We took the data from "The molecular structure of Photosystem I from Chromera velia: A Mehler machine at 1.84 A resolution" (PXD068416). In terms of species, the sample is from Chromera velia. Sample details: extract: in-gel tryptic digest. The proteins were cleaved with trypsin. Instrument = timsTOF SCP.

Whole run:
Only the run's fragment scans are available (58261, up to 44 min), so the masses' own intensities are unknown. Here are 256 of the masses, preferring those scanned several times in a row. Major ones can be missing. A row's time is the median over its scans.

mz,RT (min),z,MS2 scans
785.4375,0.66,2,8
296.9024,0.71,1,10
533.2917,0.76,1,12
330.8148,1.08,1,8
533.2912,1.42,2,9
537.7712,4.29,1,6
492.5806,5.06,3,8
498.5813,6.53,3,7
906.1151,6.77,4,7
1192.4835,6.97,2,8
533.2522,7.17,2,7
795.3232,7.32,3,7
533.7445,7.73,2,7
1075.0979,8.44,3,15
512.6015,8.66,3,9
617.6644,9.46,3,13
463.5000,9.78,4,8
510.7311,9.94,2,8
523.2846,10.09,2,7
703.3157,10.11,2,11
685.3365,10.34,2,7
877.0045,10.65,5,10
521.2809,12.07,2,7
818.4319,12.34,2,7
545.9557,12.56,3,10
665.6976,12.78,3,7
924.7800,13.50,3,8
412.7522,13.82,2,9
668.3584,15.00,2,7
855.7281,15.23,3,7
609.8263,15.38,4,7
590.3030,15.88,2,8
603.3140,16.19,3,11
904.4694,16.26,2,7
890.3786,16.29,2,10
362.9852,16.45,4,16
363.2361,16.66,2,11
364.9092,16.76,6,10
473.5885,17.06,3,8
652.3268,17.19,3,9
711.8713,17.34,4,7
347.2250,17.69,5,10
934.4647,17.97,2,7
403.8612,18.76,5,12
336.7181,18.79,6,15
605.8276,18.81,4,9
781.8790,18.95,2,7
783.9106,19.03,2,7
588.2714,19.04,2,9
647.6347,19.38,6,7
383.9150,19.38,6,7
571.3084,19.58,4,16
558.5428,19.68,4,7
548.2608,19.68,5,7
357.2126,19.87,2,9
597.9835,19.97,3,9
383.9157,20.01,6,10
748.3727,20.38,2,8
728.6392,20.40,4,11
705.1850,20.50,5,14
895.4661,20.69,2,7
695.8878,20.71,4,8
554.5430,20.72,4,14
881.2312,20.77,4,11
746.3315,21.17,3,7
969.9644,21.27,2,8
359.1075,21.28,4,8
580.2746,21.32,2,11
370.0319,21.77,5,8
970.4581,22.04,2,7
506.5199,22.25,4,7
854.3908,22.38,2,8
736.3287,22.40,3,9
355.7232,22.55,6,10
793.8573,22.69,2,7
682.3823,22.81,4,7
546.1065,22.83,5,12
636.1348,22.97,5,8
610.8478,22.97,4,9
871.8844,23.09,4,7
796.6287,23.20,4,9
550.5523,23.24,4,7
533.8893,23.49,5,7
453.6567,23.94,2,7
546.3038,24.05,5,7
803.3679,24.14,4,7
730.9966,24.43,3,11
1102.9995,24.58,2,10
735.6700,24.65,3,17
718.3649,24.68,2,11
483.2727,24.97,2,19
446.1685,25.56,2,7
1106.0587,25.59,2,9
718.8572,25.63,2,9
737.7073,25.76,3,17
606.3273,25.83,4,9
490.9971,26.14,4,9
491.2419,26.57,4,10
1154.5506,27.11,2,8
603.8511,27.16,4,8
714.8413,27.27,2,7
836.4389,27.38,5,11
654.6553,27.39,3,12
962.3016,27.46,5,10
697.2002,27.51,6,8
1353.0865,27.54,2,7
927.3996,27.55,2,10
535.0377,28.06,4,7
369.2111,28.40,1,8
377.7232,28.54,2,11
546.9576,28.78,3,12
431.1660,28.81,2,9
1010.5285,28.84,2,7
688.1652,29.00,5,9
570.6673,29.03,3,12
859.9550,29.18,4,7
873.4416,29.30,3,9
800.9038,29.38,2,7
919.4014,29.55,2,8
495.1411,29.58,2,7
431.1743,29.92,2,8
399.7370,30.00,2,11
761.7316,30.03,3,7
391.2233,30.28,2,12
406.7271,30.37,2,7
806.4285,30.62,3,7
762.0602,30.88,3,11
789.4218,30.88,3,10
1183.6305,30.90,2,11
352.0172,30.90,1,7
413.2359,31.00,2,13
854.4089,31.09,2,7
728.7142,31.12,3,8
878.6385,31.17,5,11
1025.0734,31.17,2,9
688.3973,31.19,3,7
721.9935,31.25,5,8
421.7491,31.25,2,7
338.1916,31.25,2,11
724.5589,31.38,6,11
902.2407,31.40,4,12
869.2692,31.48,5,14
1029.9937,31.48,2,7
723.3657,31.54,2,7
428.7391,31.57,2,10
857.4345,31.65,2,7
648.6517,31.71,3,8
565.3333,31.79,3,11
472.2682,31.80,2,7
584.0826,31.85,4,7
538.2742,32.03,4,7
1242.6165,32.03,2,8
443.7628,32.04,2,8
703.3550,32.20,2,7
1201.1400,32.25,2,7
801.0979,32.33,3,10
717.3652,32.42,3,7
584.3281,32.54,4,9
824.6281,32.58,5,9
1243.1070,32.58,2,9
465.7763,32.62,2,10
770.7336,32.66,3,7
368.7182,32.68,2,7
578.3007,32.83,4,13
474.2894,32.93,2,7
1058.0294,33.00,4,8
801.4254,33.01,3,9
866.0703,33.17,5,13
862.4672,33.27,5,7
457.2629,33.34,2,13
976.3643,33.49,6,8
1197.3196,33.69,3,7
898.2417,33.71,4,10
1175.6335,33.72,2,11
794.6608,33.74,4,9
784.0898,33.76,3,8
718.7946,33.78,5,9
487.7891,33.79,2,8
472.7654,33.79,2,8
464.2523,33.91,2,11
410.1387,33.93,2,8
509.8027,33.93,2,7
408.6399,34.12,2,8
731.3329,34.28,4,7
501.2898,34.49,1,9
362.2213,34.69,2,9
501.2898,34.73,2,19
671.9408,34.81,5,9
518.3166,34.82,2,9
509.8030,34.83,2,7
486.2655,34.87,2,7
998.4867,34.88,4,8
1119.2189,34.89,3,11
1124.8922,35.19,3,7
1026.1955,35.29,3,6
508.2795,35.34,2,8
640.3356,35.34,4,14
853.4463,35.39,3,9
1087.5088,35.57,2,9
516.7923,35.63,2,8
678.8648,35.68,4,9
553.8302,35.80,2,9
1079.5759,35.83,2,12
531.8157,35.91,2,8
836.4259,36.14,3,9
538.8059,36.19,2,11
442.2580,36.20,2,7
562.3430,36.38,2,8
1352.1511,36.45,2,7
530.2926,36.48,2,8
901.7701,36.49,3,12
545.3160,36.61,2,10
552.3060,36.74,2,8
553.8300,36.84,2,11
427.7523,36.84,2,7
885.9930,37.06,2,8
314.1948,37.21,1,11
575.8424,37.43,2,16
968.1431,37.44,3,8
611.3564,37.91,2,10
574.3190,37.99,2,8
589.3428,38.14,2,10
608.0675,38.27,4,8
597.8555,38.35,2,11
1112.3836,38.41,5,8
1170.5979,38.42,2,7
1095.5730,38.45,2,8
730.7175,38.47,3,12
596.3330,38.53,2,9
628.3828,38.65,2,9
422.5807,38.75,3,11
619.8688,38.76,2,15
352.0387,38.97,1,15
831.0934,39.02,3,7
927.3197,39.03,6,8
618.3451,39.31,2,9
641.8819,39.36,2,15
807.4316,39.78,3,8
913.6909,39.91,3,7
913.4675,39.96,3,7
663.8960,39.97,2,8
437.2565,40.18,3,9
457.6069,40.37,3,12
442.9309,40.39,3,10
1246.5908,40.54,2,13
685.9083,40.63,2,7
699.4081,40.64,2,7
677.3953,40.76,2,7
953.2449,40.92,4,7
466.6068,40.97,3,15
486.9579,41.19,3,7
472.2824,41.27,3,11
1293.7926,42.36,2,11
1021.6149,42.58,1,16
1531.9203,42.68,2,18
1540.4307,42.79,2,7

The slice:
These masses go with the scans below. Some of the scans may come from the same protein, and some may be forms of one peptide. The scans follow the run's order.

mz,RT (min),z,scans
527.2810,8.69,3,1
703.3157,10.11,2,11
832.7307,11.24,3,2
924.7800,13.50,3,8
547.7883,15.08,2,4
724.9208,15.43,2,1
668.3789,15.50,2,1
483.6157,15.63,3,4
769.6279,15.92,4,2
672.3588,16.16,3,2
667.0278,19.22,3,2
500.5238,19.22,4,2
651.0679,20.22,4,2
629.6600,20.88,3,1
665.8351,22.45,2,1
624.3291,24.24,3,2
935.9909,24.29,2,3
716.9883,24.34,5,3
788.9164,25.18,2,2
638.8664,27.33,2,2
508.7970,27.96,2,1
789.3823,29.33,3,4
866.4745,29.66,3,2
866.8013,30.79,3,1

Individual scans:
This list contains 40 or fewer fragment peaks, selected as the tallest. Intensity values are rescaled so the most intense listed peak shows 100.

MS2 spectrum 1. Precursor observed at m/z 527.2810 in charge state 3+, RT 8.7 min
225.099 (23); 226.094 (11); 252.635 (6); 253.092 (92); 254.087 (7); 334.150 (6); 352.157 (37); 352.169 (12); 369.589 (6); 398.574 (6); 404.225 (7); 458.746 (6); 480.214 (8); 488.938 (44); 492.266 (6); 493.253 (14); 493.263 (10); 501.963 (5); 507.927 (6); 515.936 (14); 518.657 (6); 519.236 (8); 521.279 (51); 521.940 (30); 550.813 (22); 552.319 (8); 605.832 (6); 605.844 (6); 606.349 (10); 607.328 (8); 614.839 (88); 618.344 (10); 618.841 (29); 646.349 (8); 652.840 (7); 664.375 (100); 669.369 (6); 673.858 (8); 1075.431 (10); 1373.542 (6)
Annotated peaks: 404.23 is y3 +QTR, 646.35 is y5 +IE, 550.81 is y9(2+), 614.84 is y10(2+) +Q, 664.38 is y11(2+) +V, 488.94 is y12(3+) +H, 253.09 is b2 +DH, 352.16 is b3 +V, 480.21 is b4 +Q, 652.84 is b11(2+), 605.83 is y10-18(2+), 334.15 is b3-18, 458.75 is b8-18(2+), 225.10 is a2, 521.28 is precursor-18(3+)
Peptide matches:
1. DHVQANLRIEQTR - 0.99

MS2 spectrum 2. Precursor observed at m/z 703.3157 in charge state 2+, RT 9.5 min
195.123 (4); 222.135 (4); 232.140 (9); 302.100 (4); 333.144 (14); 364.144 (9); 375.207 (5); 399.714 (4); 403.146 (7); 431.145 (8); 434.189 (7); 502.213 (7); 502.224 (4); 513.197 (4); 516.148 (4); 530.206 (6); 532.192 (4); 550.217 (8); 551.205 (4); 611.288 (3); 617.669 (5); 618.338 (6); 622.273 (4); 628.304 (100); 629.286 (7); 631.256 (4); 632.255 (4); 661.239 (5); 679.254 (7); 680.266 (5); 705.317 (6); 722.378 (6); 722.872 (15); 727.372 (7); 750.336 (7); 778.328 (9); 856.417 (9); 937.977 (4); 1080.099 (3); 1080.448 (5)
Annotated peaks: 232.14 is y2 +GR, 628.30 is y6, 727.37 is y7 +V, 856.42 is y8 +E, 364.14 is b3 +FTD, 550.22 is b5 +GE, 679.25 is b6 +E, 778.33 is b7 +V, 611.29 is y6-17, 661.24 is b6-18, 302.10 is internal DGE, 403.15 is internal TDGE
Peptide matches:
1. FTDGEEVPPSDGR - 0.90

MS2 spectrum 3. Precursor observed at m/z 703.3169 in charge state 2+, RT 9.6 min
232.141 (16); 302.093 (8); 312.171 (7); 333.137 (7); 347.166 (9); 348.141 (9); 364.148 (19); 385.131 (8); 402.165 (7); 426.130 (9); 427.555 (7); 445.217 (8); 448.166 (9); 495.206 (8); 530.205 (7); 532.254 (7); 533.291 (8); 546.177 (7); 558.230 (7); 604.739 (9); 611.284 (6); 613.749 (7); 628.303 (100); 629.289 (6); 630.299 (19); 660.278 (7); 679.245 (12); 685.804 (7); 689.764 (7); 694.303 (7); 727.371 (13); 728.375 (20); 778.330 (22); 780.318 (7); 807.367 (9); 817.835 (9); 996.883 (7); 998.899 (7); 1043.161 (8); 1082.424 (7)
The same precursor as scan 2 and at about the same time. Shared peaks include scan 2's b3, b6, b7, y2, y6 and y7.
Annotated peaks: 232.14 is y2 +GR, 347.17 is y3 +D, 628.30 is y6 +PPS, 727.37 is y7 +V, 364.15 is b3 +FTD, 679.25 is b6 +GEE, 778.33 is b7 +V, 611.28 is y6-17, 694.30 is precursor-18(2+)
Peptide matches:
1. FTDGEEVPPSDGR - 0.90

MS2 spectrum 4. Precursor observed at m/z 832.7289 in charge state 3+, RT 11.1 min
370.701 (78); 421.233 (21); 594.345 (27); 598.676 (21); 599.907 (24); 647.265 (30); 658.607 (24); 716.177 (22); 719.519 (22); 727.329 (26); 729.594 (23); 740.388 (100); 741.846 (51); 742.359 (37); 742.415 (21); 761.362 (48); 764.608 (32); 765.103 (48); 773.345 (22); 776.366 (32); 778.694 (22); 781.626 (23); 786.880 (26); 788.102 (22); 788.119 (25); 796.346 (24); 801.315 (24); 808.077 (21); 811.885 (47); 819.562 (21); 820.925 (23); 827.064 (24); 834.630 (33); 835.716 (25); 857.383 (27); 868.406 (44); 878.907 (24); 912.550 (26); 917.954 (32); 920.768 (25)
Annotated peaks: 740.39 is y7, 370.70 is y7(2+), 776.37 is y15(2+), 868.41 is y17(2+) +PS, 917.95 is y18(2+) +V, 761.36 is b7, 878.91 is b17(2+), 727.33 is b14-18(2+), 827.06 is precursor-17(3+)
Peptide matches:
1. SKTESEVPSPDGQEGEVPPQAEAK - 0.60

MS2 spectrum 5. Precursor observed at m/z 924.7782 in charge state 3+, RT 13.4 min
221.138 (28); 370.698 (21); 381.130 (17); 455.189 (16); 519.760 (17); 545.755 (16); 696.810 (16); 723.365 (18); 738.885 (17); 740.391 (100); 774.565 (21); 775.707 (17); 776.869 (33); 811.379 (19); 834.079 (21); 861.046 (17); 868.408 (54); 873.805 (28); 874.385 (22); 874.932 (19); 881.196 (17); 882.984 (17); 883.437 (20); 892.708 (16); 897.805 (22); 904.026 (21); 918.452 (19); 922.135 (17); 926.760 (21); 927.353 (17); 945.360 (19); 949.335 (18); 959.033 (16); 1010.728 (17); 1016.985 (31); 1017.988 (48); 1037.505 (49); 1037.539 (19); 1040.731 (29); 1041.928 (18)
Annotated peaks: 740.39 is y7, 370.70 is y7(2+), 868.41 is y17(2+), 1037.51 is b9, 723.37 is y7-17, 811.38 is y16-17(2+)
Peptide matches:
1. LYSKTESEVPSPDGQEGEVPPQAEAK - 0.60

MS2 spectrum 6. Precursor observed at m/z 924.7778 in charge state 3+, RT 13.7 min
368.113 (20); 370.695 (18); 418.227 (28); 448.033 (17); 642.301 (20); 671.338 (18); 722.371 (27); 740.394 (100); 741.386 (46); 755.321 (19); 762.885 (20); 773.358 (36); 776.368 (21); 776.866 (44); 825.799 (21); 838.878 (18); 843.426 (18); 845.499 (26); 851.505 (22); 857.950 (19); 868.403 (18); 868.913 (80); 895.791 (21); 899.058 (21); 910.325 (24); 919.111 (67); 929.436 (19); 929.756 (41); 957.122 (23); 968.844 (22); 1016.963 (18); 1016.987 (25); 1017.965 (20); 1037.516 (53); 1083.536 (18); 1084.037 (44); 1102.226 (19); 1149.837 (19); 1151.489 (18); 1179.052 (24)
Annotated peaks: 418.23 is y4, 740.39 is y7 +PPQ, 370.70 is y7(2+), 776.37 is y15(2+), 868.40 is y17(2+) +PS, 722.37 is b6, 1037.52 is b9 +SEV, 1016.96 is b19(2+), 1016.99 is y20-18(2+), 919.11 is precursor-17(3+)
Peptide matches:
1. LYSKTESEVPSPDGQEGEVPPQAEAK - 0.60

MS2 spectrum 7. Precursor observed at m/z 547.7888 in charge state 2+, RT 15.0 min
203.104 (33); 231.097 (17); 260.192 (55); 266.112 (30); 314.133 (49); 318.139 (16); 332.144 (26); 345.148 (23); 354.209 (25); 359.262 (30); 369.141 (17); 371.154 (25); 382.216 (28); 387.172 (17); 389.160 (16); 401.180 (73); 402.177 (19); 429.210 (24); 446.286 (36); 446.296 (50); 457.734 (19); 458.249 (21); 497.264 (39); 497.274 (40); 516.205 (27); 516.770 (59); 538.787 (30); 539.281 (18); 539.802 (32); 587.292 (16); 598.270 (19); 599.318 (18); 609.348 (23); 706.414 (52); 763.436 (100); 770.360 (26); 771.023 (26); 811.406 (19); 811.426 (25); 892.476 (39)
Annotated peaks: 260.19 is y2 +LK, 359.26 is y3 +V, 446.30 is y4 +S, 706.41 is y6 +PY, 763.44 is y7 +G, 382.22 is y7(2+), 892.48 is y8 +E, 497.26 is y9(2+) +T, 203.10 is b2 +TT, 332.14 is b3 +E, 389.16 is b4 +G, 314.13 is b3-18, 371.15 is b4-18, 538.79 is precursor-18(2+), 539.28 is precursor-17(2+), 231.10 is internal TE
Peptide matches:
1. TTEGPYSVLK - 0.99

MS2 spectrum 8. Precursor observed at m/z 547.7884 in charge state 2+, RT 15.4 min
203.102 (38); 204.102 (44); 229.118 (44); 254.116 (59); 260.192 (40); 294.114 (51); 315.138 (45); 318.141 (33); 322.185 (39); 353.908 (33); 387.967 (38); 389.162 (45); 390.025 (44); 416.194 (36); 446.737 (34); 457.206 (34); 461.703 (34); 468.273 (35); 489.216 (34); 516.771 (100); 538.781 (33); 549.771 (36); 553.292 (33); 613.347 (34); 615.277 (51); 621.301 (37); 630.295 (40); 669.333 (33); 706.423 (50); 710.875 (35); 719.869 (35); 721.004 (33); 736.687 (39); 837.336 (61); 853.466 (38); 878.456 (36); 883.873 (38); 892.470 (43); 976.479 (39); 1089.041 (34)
Same precursor as scan 7 and at about the same time. Recurring here: that scan's b2, b4, y2, y6 and y8.
Annotated peaks: 260.19 is y2 +LK, 706.42 is y6, 892.47 is y8 +EG, 446.74 is y8(2+), 203.10 is b2 +TT, 389.16 is b4 +EG, 976.48 is y9-17, 538.78 is precursor-18(2+)
Peptide matches:
1. TTEGPYSVLK - 0.85

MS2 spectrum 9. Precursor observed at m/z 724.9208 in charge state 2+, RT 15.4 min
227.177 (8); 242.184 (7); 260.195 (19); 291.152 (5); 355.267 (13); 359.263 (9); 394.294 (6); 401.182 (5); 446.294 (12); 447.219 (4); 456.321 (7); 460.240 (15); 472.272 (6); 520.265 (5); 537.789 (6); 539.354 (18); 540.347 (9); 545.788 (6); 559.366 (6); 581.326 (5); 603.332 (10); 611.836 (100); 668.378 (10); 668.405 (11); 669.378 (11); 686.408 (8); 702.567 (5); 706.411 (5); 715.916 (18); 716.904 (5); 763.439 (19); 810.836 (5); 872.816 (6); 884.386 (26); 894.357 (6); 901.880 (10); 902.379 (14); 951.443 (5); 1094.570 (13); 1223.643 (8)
Against scan 7, the neutral mass is about 354.26 Da heavier. The peaks in common include scan 7's y2, y3, y4, y6 and y7. Moved by the same mass: scan 7's b3 to 686.41 (b6 here).
Annotated peaks: 260.20 is y2 +LK, 359.26 is y3 +V, 446.29 is y4 +S, 706.41 is y6 +PY, 763.44 is y7 +G, 1094.57 is y10 +TTE, 611.84 is y11(2+) +K, 668.38 is y12(2+) +I, 227.18 is b2 +II, 355.27 is b3 +K, 456.32 is b4 +T, 686.41 is b6 +TE, 545.79 is b10(2+), 242.18 is y2-18, 603.33 is y11-17(2+), 539.35 is b5-18, 540.35 is b5-17, 668.41 is b6-18, 669.38 is b6-17, 715.92 is precursor-18(2+), 460.24 is internal KTTE
Peptide matches:
1. IIKTTEGPYSVLK - 0.99

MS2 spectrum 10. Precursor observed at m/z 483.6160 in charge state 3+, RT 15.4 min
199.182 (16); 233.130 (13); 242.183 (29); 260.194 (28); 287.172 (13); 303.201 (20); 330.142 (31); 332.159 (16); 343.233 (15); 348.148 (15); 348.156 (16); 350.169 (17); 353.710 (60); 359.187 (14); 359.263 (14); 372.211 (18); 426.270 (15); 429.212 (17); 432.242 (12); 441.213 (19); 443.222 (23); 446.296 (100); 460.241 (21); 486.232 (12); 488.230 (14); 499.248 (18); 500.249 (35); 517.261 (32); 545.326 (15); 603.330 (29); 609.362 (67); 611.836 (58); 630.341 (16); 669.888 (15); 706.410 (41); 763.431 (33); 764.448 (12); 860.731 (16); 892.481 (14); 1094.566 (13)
Same neutral mass as scan 9, in a different charge state and at about the same time. The peaks in common include scan 9's y2, y3, y4, y6, y7, y10 and y11(2+).
Annotated peaks: 260.19 is y2 +LK, 359.26 is y3 +V, 446.30 is y4 +S, 609.36 is y5 +Y, 706.41 is y6 +P, 353.71 is y6(2+), 763.43 is y7 +G, 892.48 is y8 +E, 1094.57 is y10 +TT, 611.84 is y11(2+) +K, 603.33 is y11-17(2+), 199.18 is a2, 330.14 is internal PYS-18, 332.16 is internal YSV-18, 343.23 is internal IKT, 348.16 is internal PYS, 350.17 is internal YSV, 460.24 is internal KTTE
Peptide matches:
1. IIKTTEGPYSVLK - 0.99

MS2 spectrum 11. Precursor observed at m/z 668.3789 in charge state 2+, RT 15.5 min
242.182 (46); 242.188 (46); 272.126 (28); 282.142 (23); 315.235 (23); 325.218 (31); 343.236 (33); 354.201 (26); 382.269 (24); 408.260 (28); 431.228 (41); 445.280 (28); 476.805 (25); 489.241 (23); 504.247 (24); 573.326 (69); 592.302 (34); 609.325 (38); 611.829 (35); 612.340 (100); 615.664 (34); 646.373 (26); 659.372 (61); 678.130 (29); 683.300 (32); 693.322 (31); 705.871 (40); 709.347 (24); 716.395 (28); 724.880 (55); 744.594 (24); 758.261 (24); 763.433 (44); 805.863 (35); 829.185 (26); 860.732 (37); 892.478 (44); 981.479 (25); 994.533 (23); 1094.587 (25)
Relative to scan 10, this peptide measures about 113.08 Da lighter. Recurring here: scan 10's y7, y8, y10 and y11(2+).
Annotated peaks: 763.43 is y7, 892.48 is y8 +E, 1094.59 is y10 +TT, 611.83 is y11(2+) +K, 242.19 is b2 +IK, 343.24 is b3 +T, 573.33 is b5 +TE, 325.22 is b3-18, 612.34 is b6-18, 315.24 is a3, 659.37 is precursor-18(2+)
Peptide matches:
1. IKTTEGPYSVLK - 0.70

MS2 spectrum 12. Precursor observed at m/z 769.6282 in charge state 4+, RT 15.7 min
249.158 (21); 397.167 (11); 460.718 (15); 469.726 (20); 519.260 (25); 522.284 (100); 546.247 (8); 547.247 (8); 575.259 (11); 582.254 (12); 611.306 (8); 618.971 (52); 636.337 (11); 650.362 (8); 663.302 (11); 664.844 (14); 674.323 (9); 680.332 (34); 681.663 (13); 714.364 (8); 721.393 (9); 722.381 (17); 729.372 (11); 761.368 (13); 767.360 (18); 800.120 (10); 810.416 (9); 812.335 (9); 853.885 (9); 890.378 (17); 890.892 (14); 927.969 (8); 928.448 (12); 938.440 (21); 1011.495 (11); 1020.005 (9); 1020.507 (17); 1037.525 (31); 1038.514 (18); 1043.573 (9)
Annotated peaks: 650.36 is y5, 721.39 is y6 +A, 1043.57 is y9 +PPQ, 522.28 is y9(2+), 636.34 is y11(2+) +EV, 664.84 is y12(2+) +G, 729.37 is y13(2+) +E, 927.97 is y17(2+), 618.97 is y17(3+), 1020.01 is y19(2+) +PS, 680.33 is y19(3+), 722.38 is b6, 938.44 is b8 +SE, 469.73 is b8(2+), 1037.53 is b9 +V, 519.26 is b9(2+), 611.31 is b11(2+) +PS, 1011.50 is y19-17(2+), 460.72 is b8-18(2+), 1020.51 is b9-17, 249.16 is a2, 582.25 is internal PSPDGQ
Peptide matches:
1. LYSKTESEVPSPDGQEGEVPPQAEAKFR - 0.90

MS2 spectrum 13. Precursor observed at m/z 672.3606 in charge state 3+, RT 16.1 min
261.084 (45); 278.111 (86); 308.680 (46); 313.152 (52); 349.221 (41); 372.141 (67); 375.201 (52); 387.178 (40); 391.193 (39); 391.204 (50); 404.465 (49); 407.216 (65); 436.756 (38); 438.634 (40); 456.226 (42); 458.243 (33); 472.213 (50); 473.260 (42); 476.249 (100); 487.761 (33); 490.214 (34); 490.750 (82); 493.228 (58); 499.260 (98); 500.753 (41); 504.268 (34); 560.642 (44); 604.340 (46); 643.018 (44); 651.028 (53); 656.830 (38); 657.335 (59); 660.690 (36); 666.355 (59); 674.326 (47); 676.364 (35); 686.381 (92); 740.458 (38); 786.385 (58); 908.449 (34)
Annotated peaks: 391.20 is y3 +M[+15.9949]PK, 676.36 is y6 +TAI, 407.22 is y7(2+) +H, 499.26 is y9(2+) +PS, 656.83 is y12(2+) +VSE, 604.34 is b5, 490.75 is y9-17(2+), 686.38 is b6-17, 349.22 is a3, 651.03 is precursor-64(3+), 666.36 is precursor-18(3+), 375.20 is internal FNL, 476.25 is internal TFNL, 657.34 is y12(2+) isotope
Peptide matches:
1. KTFNLVVSEPSHTAIM[+15.9949]PK - 0.90

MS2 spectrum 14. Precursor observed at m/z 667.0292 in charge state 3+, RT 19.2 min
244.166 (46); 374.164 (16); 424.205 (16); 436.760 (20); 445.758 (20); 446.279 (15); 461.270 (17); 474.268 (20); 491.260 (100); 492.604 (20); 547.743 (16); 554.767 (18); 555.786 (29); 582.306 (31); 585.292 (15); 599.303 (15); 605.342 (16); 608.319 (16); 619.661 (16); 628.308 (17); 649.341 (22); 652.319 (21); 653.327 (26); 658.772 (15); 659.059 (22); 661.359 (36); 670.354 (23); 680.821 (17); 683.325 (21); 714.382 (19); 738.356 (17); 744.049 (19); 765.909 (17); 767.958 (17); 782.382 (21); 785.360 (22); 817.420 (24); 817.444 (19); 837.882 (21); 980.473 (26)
Annotated peaks: 244.17 is y2 +PK, 555.79 is y10(2+), 599.30 is y11(2+) +S, 491.26 is b4, 670.35 is b12(2+), 661.36 is precursor-17(3+)
Peptide matches:
1. KTFNLVVSEPSHTAIMPK - 0.90

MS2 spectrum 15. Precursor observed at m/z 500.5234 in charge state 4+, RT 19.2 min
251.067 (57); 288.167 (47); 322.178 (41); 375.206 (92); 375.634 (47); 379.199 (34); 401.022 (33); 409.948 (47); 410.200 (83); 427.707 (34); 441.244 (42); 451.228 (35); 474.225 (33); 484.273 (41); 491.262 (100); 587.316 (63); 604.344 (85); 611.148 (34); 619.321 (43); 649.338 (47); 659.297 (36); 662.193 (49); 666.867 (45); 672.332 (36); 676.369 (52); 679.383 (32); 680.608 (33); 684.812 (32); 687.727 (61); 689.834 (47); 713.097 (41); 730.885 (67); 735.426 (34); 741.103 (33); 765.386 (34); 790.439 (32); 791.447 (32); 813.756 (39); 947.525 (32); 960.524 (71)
Annotated peaks: 375.21 is y3 +MPK, 491.26 is b4, 604.34 is b5 +L, 322.18 is y6-17(2+), 587.32 is b5-17
Peptide matches:
1. KTFNLVVSEPSHTAIMPK - 0.60

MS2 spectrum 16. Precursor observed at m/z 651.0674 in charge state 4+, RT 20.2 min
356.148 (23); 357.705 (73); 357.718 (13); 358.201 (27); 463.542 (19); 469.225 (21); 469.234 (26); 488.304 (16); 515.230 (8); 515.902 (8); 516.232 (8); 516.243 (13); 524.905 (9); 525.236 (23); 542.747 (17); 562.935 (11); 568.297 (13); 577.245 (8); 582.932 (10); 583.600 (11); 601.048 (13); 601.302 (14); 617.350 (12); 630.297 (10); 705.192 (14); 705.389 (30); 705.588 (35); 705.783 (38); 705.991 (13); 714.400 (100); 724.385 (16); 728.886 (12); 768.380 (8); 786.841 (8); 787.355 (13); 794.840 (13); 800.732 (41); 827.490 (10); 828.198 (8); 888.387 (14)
Annotated peaks: 488.30 is y4, 617.35 is y5 +E, 714.40 is y6 +P, 357.71 is y6(2+), 827.49 is y7 +L, 768.38 is y19(3+), 800.73 is y20(3+) +P, 794.84 is b14(2+), 568.30 is internal PEELV
Peptide matches:
1. SNPTGDKDSHHHQFWLPEELVK - 0.90

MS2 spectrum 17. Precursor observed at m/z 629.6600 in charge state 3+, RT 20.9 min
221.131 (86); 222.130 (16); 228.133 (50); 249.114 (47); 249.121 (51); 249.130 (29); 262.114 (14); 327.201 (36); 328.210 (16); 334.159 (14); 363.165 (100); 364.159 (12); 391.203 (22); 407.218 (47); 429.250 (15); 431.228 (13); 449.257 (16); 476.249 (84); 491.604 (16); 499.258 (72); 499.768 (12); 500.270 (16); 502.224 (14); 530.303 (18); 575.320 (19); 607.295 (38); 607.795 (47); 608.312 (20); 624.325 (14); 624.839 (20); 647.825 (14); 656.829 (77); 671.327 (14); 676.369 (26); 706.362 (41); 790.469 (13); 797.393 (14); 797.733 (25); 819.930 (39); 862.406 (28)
Relative to scan 13, the neutral mass is about 128.10 Da lighter. Shared peaks include scan 13's y3, y6, y7(2+) and y9(2+). Moved by the same mass: scan 13's b5 to 476.25 (b4 here).
Annotated peaks: 391.20 is y3 +M[+15.9949]PK, 676.37 is y6 +TAI, 407.22 is y7(2+) +H, 499.26 is y9(2+) +PS, 607.30 is y11(2+) +SE, 706.36 is y13(2+) +VV, 819.93 is y15(2+) +NL, 249.12 is b2 +TF, 363.17 is b3 +N, 476.25 is b4 +L, 575.32 is b5 +V, 656.83 is b12(2+), 327.20 is y3-64, 647.83 is b12-18(2+), 221.13 is a2, 228.13 is internal NL, 607.80 is y11(2+) isotope
Peptide matches:
1. TFNLVVSEPSHTAIM[+15.9949]PK - 0.98

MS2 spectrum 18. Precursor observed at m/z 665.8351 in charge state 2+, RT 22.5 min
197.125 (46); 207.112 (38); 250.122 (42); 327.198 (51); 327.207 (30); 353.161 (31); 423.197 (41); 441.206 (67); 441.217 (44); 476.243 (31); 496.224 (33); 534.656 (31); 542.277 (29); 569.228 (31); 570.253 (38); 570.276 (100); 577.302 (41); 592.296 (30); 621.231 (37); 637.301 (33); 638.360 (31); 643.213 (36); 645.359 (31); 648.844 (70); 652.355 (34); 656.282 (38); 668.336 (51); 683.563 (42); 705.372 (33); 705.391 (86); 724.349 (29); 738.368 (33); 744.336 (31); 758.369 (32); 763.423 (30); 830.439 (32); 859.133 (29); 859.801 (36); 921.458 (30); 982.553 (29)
Annotated peaks: 441.21 is y4, 570.25 is y5 +E, 476.24 is b4, 423.20 is y4-18
Peptide matches:
1. TFNLVVSEPSHT - 0.65

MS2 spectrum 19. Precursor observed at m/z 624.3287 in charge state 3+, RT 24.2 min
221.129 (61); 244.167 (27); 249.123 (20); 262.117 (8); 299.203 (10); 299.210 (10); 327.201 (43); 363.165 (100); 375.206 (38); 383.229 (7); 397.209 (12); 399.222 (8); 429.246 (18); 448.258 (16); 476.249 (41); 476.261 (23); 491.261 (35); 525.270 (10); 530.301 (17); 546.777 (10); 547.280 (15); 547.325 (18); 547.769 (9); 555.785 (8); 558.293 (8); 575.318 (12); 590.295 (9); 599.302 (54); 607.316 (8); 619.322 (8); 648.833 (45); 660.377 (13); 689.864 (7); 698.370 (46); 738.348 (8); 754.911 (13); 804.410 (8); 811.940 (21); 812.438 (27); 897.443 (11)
Relative to scan 17, this peptide measures about 15.99 Da lighter. The peaks in common include scan 17's b2, b3, b4 and b5. Moved by the same mass, divided by the ion's charge: that scan's y3 to 375.21, y6 to 660.38, y7(2+) to 399.22, y9(2+) to 491.26, y11(2+) to 599.30.
Annotated peaks: 244.17 is y2 +PK, 375.21 is y3 +M, 660.38 is y6 +TAI, 399.22 is y7(2+) +H, 491.26 is y9(2+) +PS, 555.79 is y10(2+) +E, 599.30 is y11(2+) +S, 648.83 is y12(2+) +V, 698.37 is y13(2+) +V, 754.91 is y14(2+) +L, 811.94 is y15(2+) +N, 249.12 is b2 +TF, 363.17 is b3 +N, 476.25 is b4 +L, 575.32 is b5 +V, 546.78 is y10-18(2+), 590.30 is y11-18(2+), 689.86 is y13-17(2+), 558.29 is b5-17, 221.13 is a2, 448.26 is a4, 547.33 is a5, 262.12 is internal FN, 327.20 is internal NLV, 607.32 is internal PSHTAI, 812.44 is y15(2+) isotope
Peptide matches:
1. TFNLVVSEPSHTAIMPK - 0.99

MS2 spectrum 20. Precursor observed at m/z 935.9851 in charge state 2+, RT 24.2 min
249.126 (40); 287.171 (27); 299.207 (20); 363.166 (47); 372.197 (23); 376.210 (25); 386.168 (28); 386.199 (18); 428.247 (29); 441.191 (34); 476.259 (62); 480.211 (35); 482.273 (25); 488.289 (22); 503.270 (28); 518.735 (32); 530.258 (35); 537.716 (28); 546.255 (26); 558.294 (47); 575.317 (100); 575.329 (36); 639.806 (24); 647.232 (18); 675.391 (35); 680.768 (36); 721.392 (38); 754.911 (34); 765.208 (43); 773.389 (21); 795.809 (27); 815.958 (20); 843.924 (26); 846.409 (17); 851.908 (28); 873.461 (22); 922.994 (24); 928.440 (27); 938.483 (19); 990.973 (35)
The same neutral mass as scan 19, at another charge and at about the same time. The peaks in common include that scan's b2, b3, b4, b5 and y14(2+).
Annotated peaks: 488.29 is y4, 754.91 is y14(2+), 249.13 is b2 +TF, 363.17 is b3 +N, 476.26 is b4 +L, 575.32 is b5 +V, 558.29 is b5-17
Peptide matches:
1. TFNLVVSEPSHTAIMPK - 0.80

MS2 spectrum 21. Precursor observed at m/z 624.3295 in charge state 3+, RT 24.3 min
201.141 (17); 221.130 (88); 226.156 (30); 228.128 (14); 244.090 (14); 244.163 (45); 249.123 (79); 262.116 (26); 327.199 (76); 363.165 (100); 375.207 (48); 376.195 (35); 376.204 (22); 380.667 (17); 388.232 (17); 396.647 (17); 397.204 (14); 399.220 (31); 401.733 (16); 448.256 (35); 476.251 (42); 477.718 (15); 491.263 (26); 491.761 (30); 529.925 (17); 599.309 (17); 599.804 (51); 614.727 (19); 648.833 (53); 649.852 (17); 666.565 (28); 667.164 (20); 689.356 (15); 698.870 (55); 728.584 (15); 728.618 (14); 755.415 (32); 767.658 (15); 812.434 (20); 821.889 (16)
Same precursor as scan 19 and at about the same time. The peaks in common include that scan's b2, b3, b4, y2, y3, y7(2+), y9(2+) and y12(2+).
Annotated peaks: 244.16 is y2 +PK, 375.21 is y3 +M, 399.22 is y7(2+), 491.26 is y9(2+) +PS, 648.83 is y12(2+) +VSE, 249.12 is b2 +TF, 363.17 is b3 +N, 476.25 is b4 +L, 226.16 is y2-18, 689.36 is y13-18(2+), 221.13 is a2, 448.26 is a4, 262.12 is internal FN, 491.76 is y9(2+) isotope
Peptide matches:
1. TFNLVVSEPSHTAIMPK - 0.99

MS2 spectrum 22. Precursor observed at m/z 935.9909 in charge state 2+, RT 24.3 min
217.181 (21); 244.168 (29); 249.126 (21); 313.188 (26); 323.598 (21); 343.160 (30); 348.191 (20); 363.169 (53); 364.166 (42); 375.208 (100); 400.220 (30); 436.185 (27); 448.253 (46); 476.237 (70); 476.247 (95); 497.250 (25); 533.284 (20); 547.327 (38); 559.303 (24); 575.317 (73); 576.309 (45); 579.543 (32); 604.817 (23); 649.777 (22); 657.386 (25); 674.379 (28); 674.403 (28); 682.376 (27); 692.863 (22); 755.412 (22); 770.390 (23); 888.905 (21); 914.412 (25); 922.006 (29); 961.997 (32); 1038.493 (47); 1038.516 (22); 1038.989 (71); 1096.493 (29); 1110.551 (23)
The same neutral mass as scan 21, in a different charge state and at about the same time. Shared peaks include that scan's b2, b3, b4, y2 and y3.
Annotated peaks: 244.17 is y2 +PK, 375.21 is y3 +M, 1110.55 is y10, 249.13 is b2 +TF, 363.17 is b3 +N, 476.25 is b4 +L, 575.32 is b5 +V, 674.38 is b6 +V, 448.25 is a4, 547.33 is a5
Peptide matches:
1. TFNLVVSEPSHTAIMPK - 0.99

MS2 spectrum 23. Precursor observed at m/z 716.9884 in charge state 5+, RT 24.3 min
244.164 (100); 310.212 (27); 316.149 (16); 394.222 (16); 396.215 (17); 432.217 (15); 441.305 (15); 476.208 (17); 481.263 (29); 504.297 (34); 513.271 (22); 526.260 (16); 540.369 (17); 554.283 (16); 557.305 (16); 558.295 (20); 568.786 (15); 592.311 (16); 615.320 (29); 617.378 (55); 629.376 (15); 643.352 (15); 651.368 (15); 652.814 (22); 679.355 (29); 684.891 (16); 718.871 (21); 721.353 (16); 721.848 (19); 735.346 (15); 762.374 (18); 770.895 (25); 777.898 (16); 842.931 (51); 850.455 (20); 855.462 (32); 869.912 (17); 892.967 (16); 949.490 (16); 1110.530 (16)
Annotated peaks: 244.16 is y2 +PK, 770.90 is y14(2+), 842.93 is y16(2+) +GS, 504.30 is b4, 617.38 is b5 +L, 481.26 is b8(2+) +TNE, 558.30 is b10(2+) +GP, 615.32 is b11(2+) +N, 679.36 is b12(2+) +Q, 762.37 is y14-17(2+), 777.90 is b14-17(2+), 441.31 is internal LTIL
Peptide matches:
1. TRFVLTNEGPNQLTILVGSQQGPKSEPTTKDPK - 0.90

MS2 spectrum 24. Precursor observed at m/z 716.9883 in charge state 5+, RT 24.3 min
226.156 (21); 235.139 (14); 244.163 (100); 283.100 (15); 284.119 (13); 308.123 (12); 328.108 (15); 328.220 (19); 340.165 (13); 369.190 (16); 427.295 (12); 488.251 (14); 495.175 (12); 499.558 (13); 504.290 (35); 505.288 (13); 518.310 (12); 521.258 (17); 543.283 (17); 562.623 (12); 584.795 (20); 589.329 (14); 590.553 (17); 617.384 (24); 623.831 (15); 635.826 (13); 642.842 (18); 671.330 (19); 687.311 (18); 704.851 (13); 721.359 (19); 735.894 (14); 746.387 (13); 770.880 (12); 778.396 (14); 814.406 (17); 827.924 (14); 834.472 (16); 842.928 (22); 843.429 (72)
The same precursor as scan 23 and at about the same time. The peaks in common include that scan's b4, b5, y2 and y16(2+).
Annotated peaks: 244.16 is y2 +PK, 642.84 is y12(2+), 814.41 is y15(2+) +SQQ, 543.28 is y15(3+), 842.93 is y16(2+) +G, 504.29 is b4, 617.38 is b5 +L, 735.89 is b13(2+), 226.16 is y2-18, 235.14 is y4-18(2+), 328.22 is internal LTI
Peptide matches:
1. TRFVLTNEGPNQLTILVGSQQGPKSEPTTKDPK - 0.60

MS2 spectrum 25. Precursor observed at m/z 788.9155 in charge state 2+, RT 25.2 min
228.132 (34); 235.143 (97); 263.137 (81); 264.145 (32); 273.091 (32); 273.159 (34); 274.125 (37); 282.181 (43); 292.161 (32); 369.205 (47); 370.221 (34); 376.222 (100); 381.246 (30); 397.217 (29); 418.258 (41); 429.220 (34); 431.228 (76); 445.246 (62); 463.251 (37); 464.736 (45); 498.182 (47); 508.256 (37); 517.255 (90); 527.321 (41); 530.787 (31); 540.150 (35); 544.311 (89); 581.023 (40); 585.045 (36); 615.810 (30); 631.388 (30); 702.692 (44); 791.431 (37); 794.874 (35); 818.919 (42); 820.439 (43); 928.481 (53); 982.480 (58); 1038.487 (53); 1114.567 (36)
Annotated peaks: 517.26 is y5, 928.48 is y9, 464.74 is y9(2+), 508.26 is y10(2+) +S, 1114.57 is y11 +V, 263.14 is b2 +YV, 376.22 is b3 +L, 463.25 is b4 +S, 445.25 is b4-18, 544.31 is b5-18, 235.14 is a2
Peptide matches:
1. YVLSVSPLSNPTGDK - 0.90

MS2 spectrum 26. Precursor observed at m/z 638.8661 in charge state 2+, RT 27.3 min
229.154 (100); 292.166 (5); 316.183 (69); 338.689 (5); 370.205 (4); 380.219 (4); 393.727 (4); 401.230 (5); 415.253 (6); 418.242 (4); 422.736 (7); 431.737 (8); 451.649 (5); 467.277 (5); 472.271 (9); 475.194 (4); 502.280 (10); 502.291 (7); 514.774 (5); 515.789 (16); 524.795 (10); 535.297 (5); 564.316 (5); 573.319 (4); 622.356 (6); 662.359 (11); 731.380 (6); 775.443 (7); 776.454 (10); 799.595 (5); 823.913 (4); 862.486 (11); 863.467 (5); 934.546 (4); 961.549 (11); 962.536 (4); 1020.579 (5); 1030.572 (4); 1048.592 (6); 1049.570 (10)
Annotated peaks: 229.15 is y2 +PL, 316.18 is y3 +S, 415.25 is y4 +V, 502.29 is y5 +S, 662.36 is b6, 775.44 is b7 +L, 862.49 is b8 +S, 431.74 is b8(2+), 961.55 is b9 +V, 1048.59 is b10 +S, 524.80 is b10(2+), 573.32 is b11(2+) +P, 422.74 is b8-18(2+), 472.27 is b9-18(2+), 1030.57 is b10-18, 515.79 is b10-18(2+), 564.32 is b11-18(2+), 1020.58 is a10
Peptide matches:
1. VGSRYVLSVSPL - 0.99

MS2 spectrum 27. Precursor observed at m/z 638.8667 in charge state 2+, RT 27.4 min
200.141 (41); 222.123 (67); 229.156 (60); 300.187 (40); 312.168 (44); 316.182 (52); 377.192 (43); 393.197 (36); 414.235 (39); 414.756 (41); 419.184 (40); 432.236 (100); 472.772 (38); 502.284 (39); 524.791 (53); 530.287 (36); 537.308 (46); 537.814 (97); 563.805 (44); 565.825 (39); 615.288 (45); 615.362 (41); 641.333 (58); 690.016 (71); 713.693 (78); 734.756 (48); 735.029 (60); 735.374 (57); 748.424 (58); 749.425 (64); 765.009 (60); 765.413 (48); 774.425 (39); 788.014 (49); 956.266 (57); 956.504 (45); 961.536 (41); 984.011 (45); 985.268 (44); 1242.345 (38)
Annotated peaks: 229.16 is y2 +PL, 316.18 is y3 +S, 502.28 is y5 +SV, 615.36 is y6 +L, 961.54 is b9, 524.79 is b10(2+) +S, 472.77 is b9-17(2+)
Peptide matches:
1. VGSRYVLSVSPL - 0.35

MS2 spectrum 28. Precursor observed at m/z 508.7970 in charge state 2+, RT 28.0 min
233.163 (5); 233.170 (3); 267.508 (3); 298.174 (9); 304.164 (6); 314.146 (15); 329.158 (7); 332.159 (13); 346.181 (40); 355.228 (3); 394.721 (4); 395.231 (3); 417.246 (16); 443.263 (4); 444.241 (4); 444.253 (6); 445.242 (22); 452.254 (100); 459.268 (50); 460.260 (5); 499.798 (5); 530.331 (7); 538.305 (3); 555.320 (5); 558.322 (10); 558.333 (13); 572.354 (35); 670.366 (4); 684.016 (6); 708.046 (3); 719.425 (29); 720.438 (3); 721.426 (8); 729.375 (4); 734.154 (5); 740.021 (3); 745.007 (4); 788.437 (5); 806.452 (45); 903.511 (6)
Annotated peaks: 346.18 is y3 +GNR, 459.27 is y4 +L, 572.35 is y5 +L, 719.43 is y6 +F, 806.45 is y7 +S, 903.51 is y8 +P, 452.25 is y8(2+), 298.17 is b3 +LPS, 445.24 is b4 +F, 558.33 is b5 +L, 329.16 is y3-17, 555.32 is y5-17, 788.44 is y7-18, 394.72 is y7-18(2+), 530.33 is a5, 499.80 is precursor-18(2+), 332.16 is internal PSF
Peptide matches:
1. LPSFLLGNR - 0.99

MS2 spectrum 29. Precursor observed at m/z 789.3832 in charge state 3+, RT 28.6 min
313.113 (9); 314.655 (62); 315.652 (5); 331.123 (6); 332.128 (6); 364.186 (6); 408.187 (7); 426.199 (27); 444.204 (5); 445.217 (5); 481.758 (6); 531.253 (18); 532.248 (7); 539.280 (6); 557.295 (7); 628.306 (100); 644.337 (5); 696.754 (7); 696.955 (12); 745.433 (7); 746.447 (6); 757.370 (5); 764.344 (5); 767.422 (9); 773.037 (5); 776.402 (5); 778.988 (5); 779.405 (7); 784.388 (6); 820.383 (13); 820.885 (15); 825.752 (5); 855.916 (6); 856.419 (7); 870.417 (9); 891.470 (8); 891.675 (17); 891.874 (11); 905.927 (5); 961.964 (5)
Annotated peaks: 531.25 is y5, 628.31 is y6 +P, 314.66 is y6(2+), 364.19 is y7(2+) +V, 856.42 is y8 +E, 961.96 is y17(2+), 331.12 is b3 +ENS, 444.20 is b4 +I, 557.30 is b5 +L, 820.38 is b14(2+), 313.11 is b3-18, 426.20 is b4-18, 539.28 is b5-18, 820.89 is b14(2+) isotope
Peptide matches:
1. ENSILTFRFTDGEEVPPSDGR - 0.90

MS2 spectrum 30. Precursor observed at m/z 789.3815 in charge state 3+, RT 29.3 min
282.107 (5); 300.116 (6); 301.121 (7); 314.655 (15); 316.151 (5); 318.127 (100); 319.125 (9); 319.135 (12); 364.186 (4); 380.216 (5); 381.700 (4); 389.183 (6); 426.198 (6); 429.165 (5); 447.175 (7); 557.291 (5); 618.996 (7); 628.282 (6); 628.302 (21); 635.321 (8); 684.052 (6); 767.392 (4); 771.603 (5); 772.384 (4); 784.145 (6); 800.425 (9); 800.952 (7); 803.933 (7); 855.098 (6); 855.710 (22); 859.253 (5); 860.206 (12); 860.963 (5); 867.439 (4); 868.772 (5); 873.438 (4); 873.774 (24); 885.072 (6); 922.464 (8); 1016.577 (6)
The same precursor as scan 29. The peaks in common include scan 29's b5, y6, y6(2+) and y7(2+).
Annotated peaks: 628.30 is y6, 314.66 is y6(2+), 364.19 is y7(2+) +V, 557.29 is b5, 426.20 is b4-18
Peptide matches:
1. ENSILTFRFTDGEEVPPSDGR - 0.60

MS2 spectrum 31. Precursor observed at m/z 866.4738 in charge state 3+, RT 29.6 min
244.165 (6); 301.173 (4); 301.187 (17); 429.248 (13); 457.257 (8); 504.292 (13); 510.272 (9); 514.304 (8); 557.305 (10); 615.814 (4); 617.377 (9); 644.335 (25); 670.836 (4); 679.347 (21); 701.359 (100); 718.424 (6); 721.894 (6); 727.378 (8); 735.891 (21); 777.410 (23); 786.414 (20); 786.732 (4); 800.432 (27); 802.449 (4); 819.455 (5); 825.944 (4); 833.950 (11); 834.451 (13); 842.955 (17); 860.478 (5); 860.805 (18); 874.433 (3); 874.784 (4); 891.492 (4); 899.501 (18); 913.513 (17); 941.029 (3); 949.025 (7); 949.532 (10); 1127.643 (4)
Relative to scan 23, the neutral mass is about 983.51 Da lighter. Recurring here: that scan's b4, b5, b12(2+) and y2.
Annotated peaks: 244.17 is y2 +PK, 301.19 is y3 +G, 429.25 is y4 +Q, 557.31 is y5 +Q, 644.34 is y6 +S, 701.36 is y7 +G, 800.43 is y8 +V, 913.51 is y9 +L, 457.26 is y9(2+), 1127.64 is y11 +TI, 504.29 is b4, 617.38 is b5 +L, 718.42 is b6 +T, 679.35 is b12(2+), 735.89 is b13(2+) +L, 786.41 is b14(2+) +T, 842.96 is b15(2+) +I, 899.50 is b16(2+) +L, 949.03 is b17(2+) +V, 670.84 is b12-17(2+), 727.38 is b13-17(2+), 777.41 is b14-18(2+), 833.95 is b15-18(2+), 834.45 is b15-17(2+), 860.48 is precursor-18(3+), 860.81 is precursor-17(3+), 949.53 is b17(2+) isotope
Peptide matches:
1. TRFVLTNEGPNQLTILVGSQQGPK - 0.99

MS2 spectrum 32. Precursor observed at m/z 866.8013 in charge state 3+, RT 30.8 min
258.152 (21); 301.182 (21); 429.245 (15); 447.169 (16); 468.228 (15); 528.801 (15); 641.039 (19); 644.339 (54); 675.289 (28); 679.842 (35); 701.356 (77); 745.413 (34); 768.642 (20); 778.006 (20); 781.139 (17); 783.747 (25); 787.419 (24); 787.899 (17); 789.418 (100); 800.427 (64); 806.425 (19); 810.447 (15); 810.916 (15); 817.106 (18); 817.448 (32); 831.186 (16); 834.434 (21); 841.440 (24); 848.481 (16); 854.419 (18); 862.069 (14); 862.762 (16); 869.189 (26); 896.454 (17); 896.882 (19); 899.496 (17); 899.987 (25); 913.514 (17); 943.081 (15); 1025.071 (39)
Annotated peaks: 301.18 is y3 +GPK, 429.25 is y4 +Q, 644.34 is y6 +SQ, 701.36 is y7 +G, 800.43 is y8 +V, 913.51 is y9 +L, 258.15 is b2 +TR, 679.84 is b12(2+), 899.99 is b16(2+), 810.45 is y16-18(2+), 834.43 is b15-18(2+)
Peptide matches:
1. TRFVLTNEGPNQ[+0.9840]LTILVGSQQGPK - 0.35
2. TRFVLTN[+0.9840]EGPNQLTILVGSQQGPK - 0.25
3. TRFVLTNEGPN[+0.9840]QLTILVGSQQGPK - 0.20

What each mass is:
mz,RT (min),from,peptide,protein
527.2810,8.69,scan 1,DHVQANLRIEQTR,psaB
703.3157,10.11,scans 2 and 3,FTDGEEVPPSDGR,psaB
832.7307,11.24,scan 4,SKTESEVPSPDGQEGEVPPQAEAK (uncertain),"psaB, if the peptide is right"
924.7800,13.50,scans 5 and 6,LYSKTESEVPSPDGQEGEVPPQAEAK (uncertain),"psaB, if the peptide is right"
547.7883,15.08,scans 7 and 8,TTEGPYSVLK,psaB
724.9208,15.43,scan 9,IIKTTEGPYSVLK,psaB
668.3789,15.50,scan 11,IKTTEGPYSVLK (uncertain),"psaB, if the peptide is right"
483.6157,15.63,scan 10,IIKTTEGPYSVLK,psaB
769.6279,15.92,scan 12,LYSKTESEVPSPDGQEGEVPPQAEAKFR,psaB
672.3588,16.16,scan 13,KTFNLVVSEPSHTAIM[+15.9949]PK,psaB
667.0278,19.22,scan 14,KTFNLVVSEPSHTAIMPK,psaB
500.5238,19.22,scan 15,KTFNLVVSEPSHTAIMPK (uncertain),"psaB, if the peptide is right"
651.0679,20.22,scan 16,SNPTGDKDSHHHQFWLPEELVK,psaB
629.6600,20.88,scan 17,TFNLVVSEPSHTAIM[+15.9949]PK,psaB
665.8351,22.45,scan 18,TFNLVVSEPSHT (uncertain),"psaB, if the peptide is right"
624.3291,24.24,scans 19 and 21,TFNLVVSEPSHTAIMPK,psaB
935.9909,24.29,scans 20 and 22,TFNLVVSEPSHTAIMPK,psaB
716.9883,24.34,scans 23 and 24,TRFVLTNEGPNQLTILVGSQQGPKSEPTTKDPK,psaB
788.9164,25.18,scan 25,YVLSVSPLSNPTGDK,psaB
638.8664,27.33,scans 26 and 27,VGSRYVLSVSPL,psaB
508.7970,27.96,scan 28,LPSFLLGNR,psaB
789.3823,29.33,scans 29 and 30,ENSILTFRFTDGEEVPPSDGR,psaB
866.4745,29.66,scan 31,TRFVLTNEGPNQLTILVGSQQGPK,psaB
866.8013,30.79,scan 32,TRFVLTNEGPNQ[+0.9840]LTILVGSQQGPK (only a guess),"psaB, if the peptide is right"

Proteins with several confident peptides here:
- Scans 1, 2, 3, 7, 8, 9, 10, 12, 13, 14, 16, 17, 19, 21, 22, 23, 25, 26, 28, 29 and 31: 14 peptides of photosystem I (psaB, D9IXI4, Chromera velia). These scans cover residues 21-59, 76-122, 151-191, 205-213 and 271-303 of its 1139 residues. Scans 4, 5, 6, 11, 15, 18, 20, 24, 27, 30 and 32 may belong here too.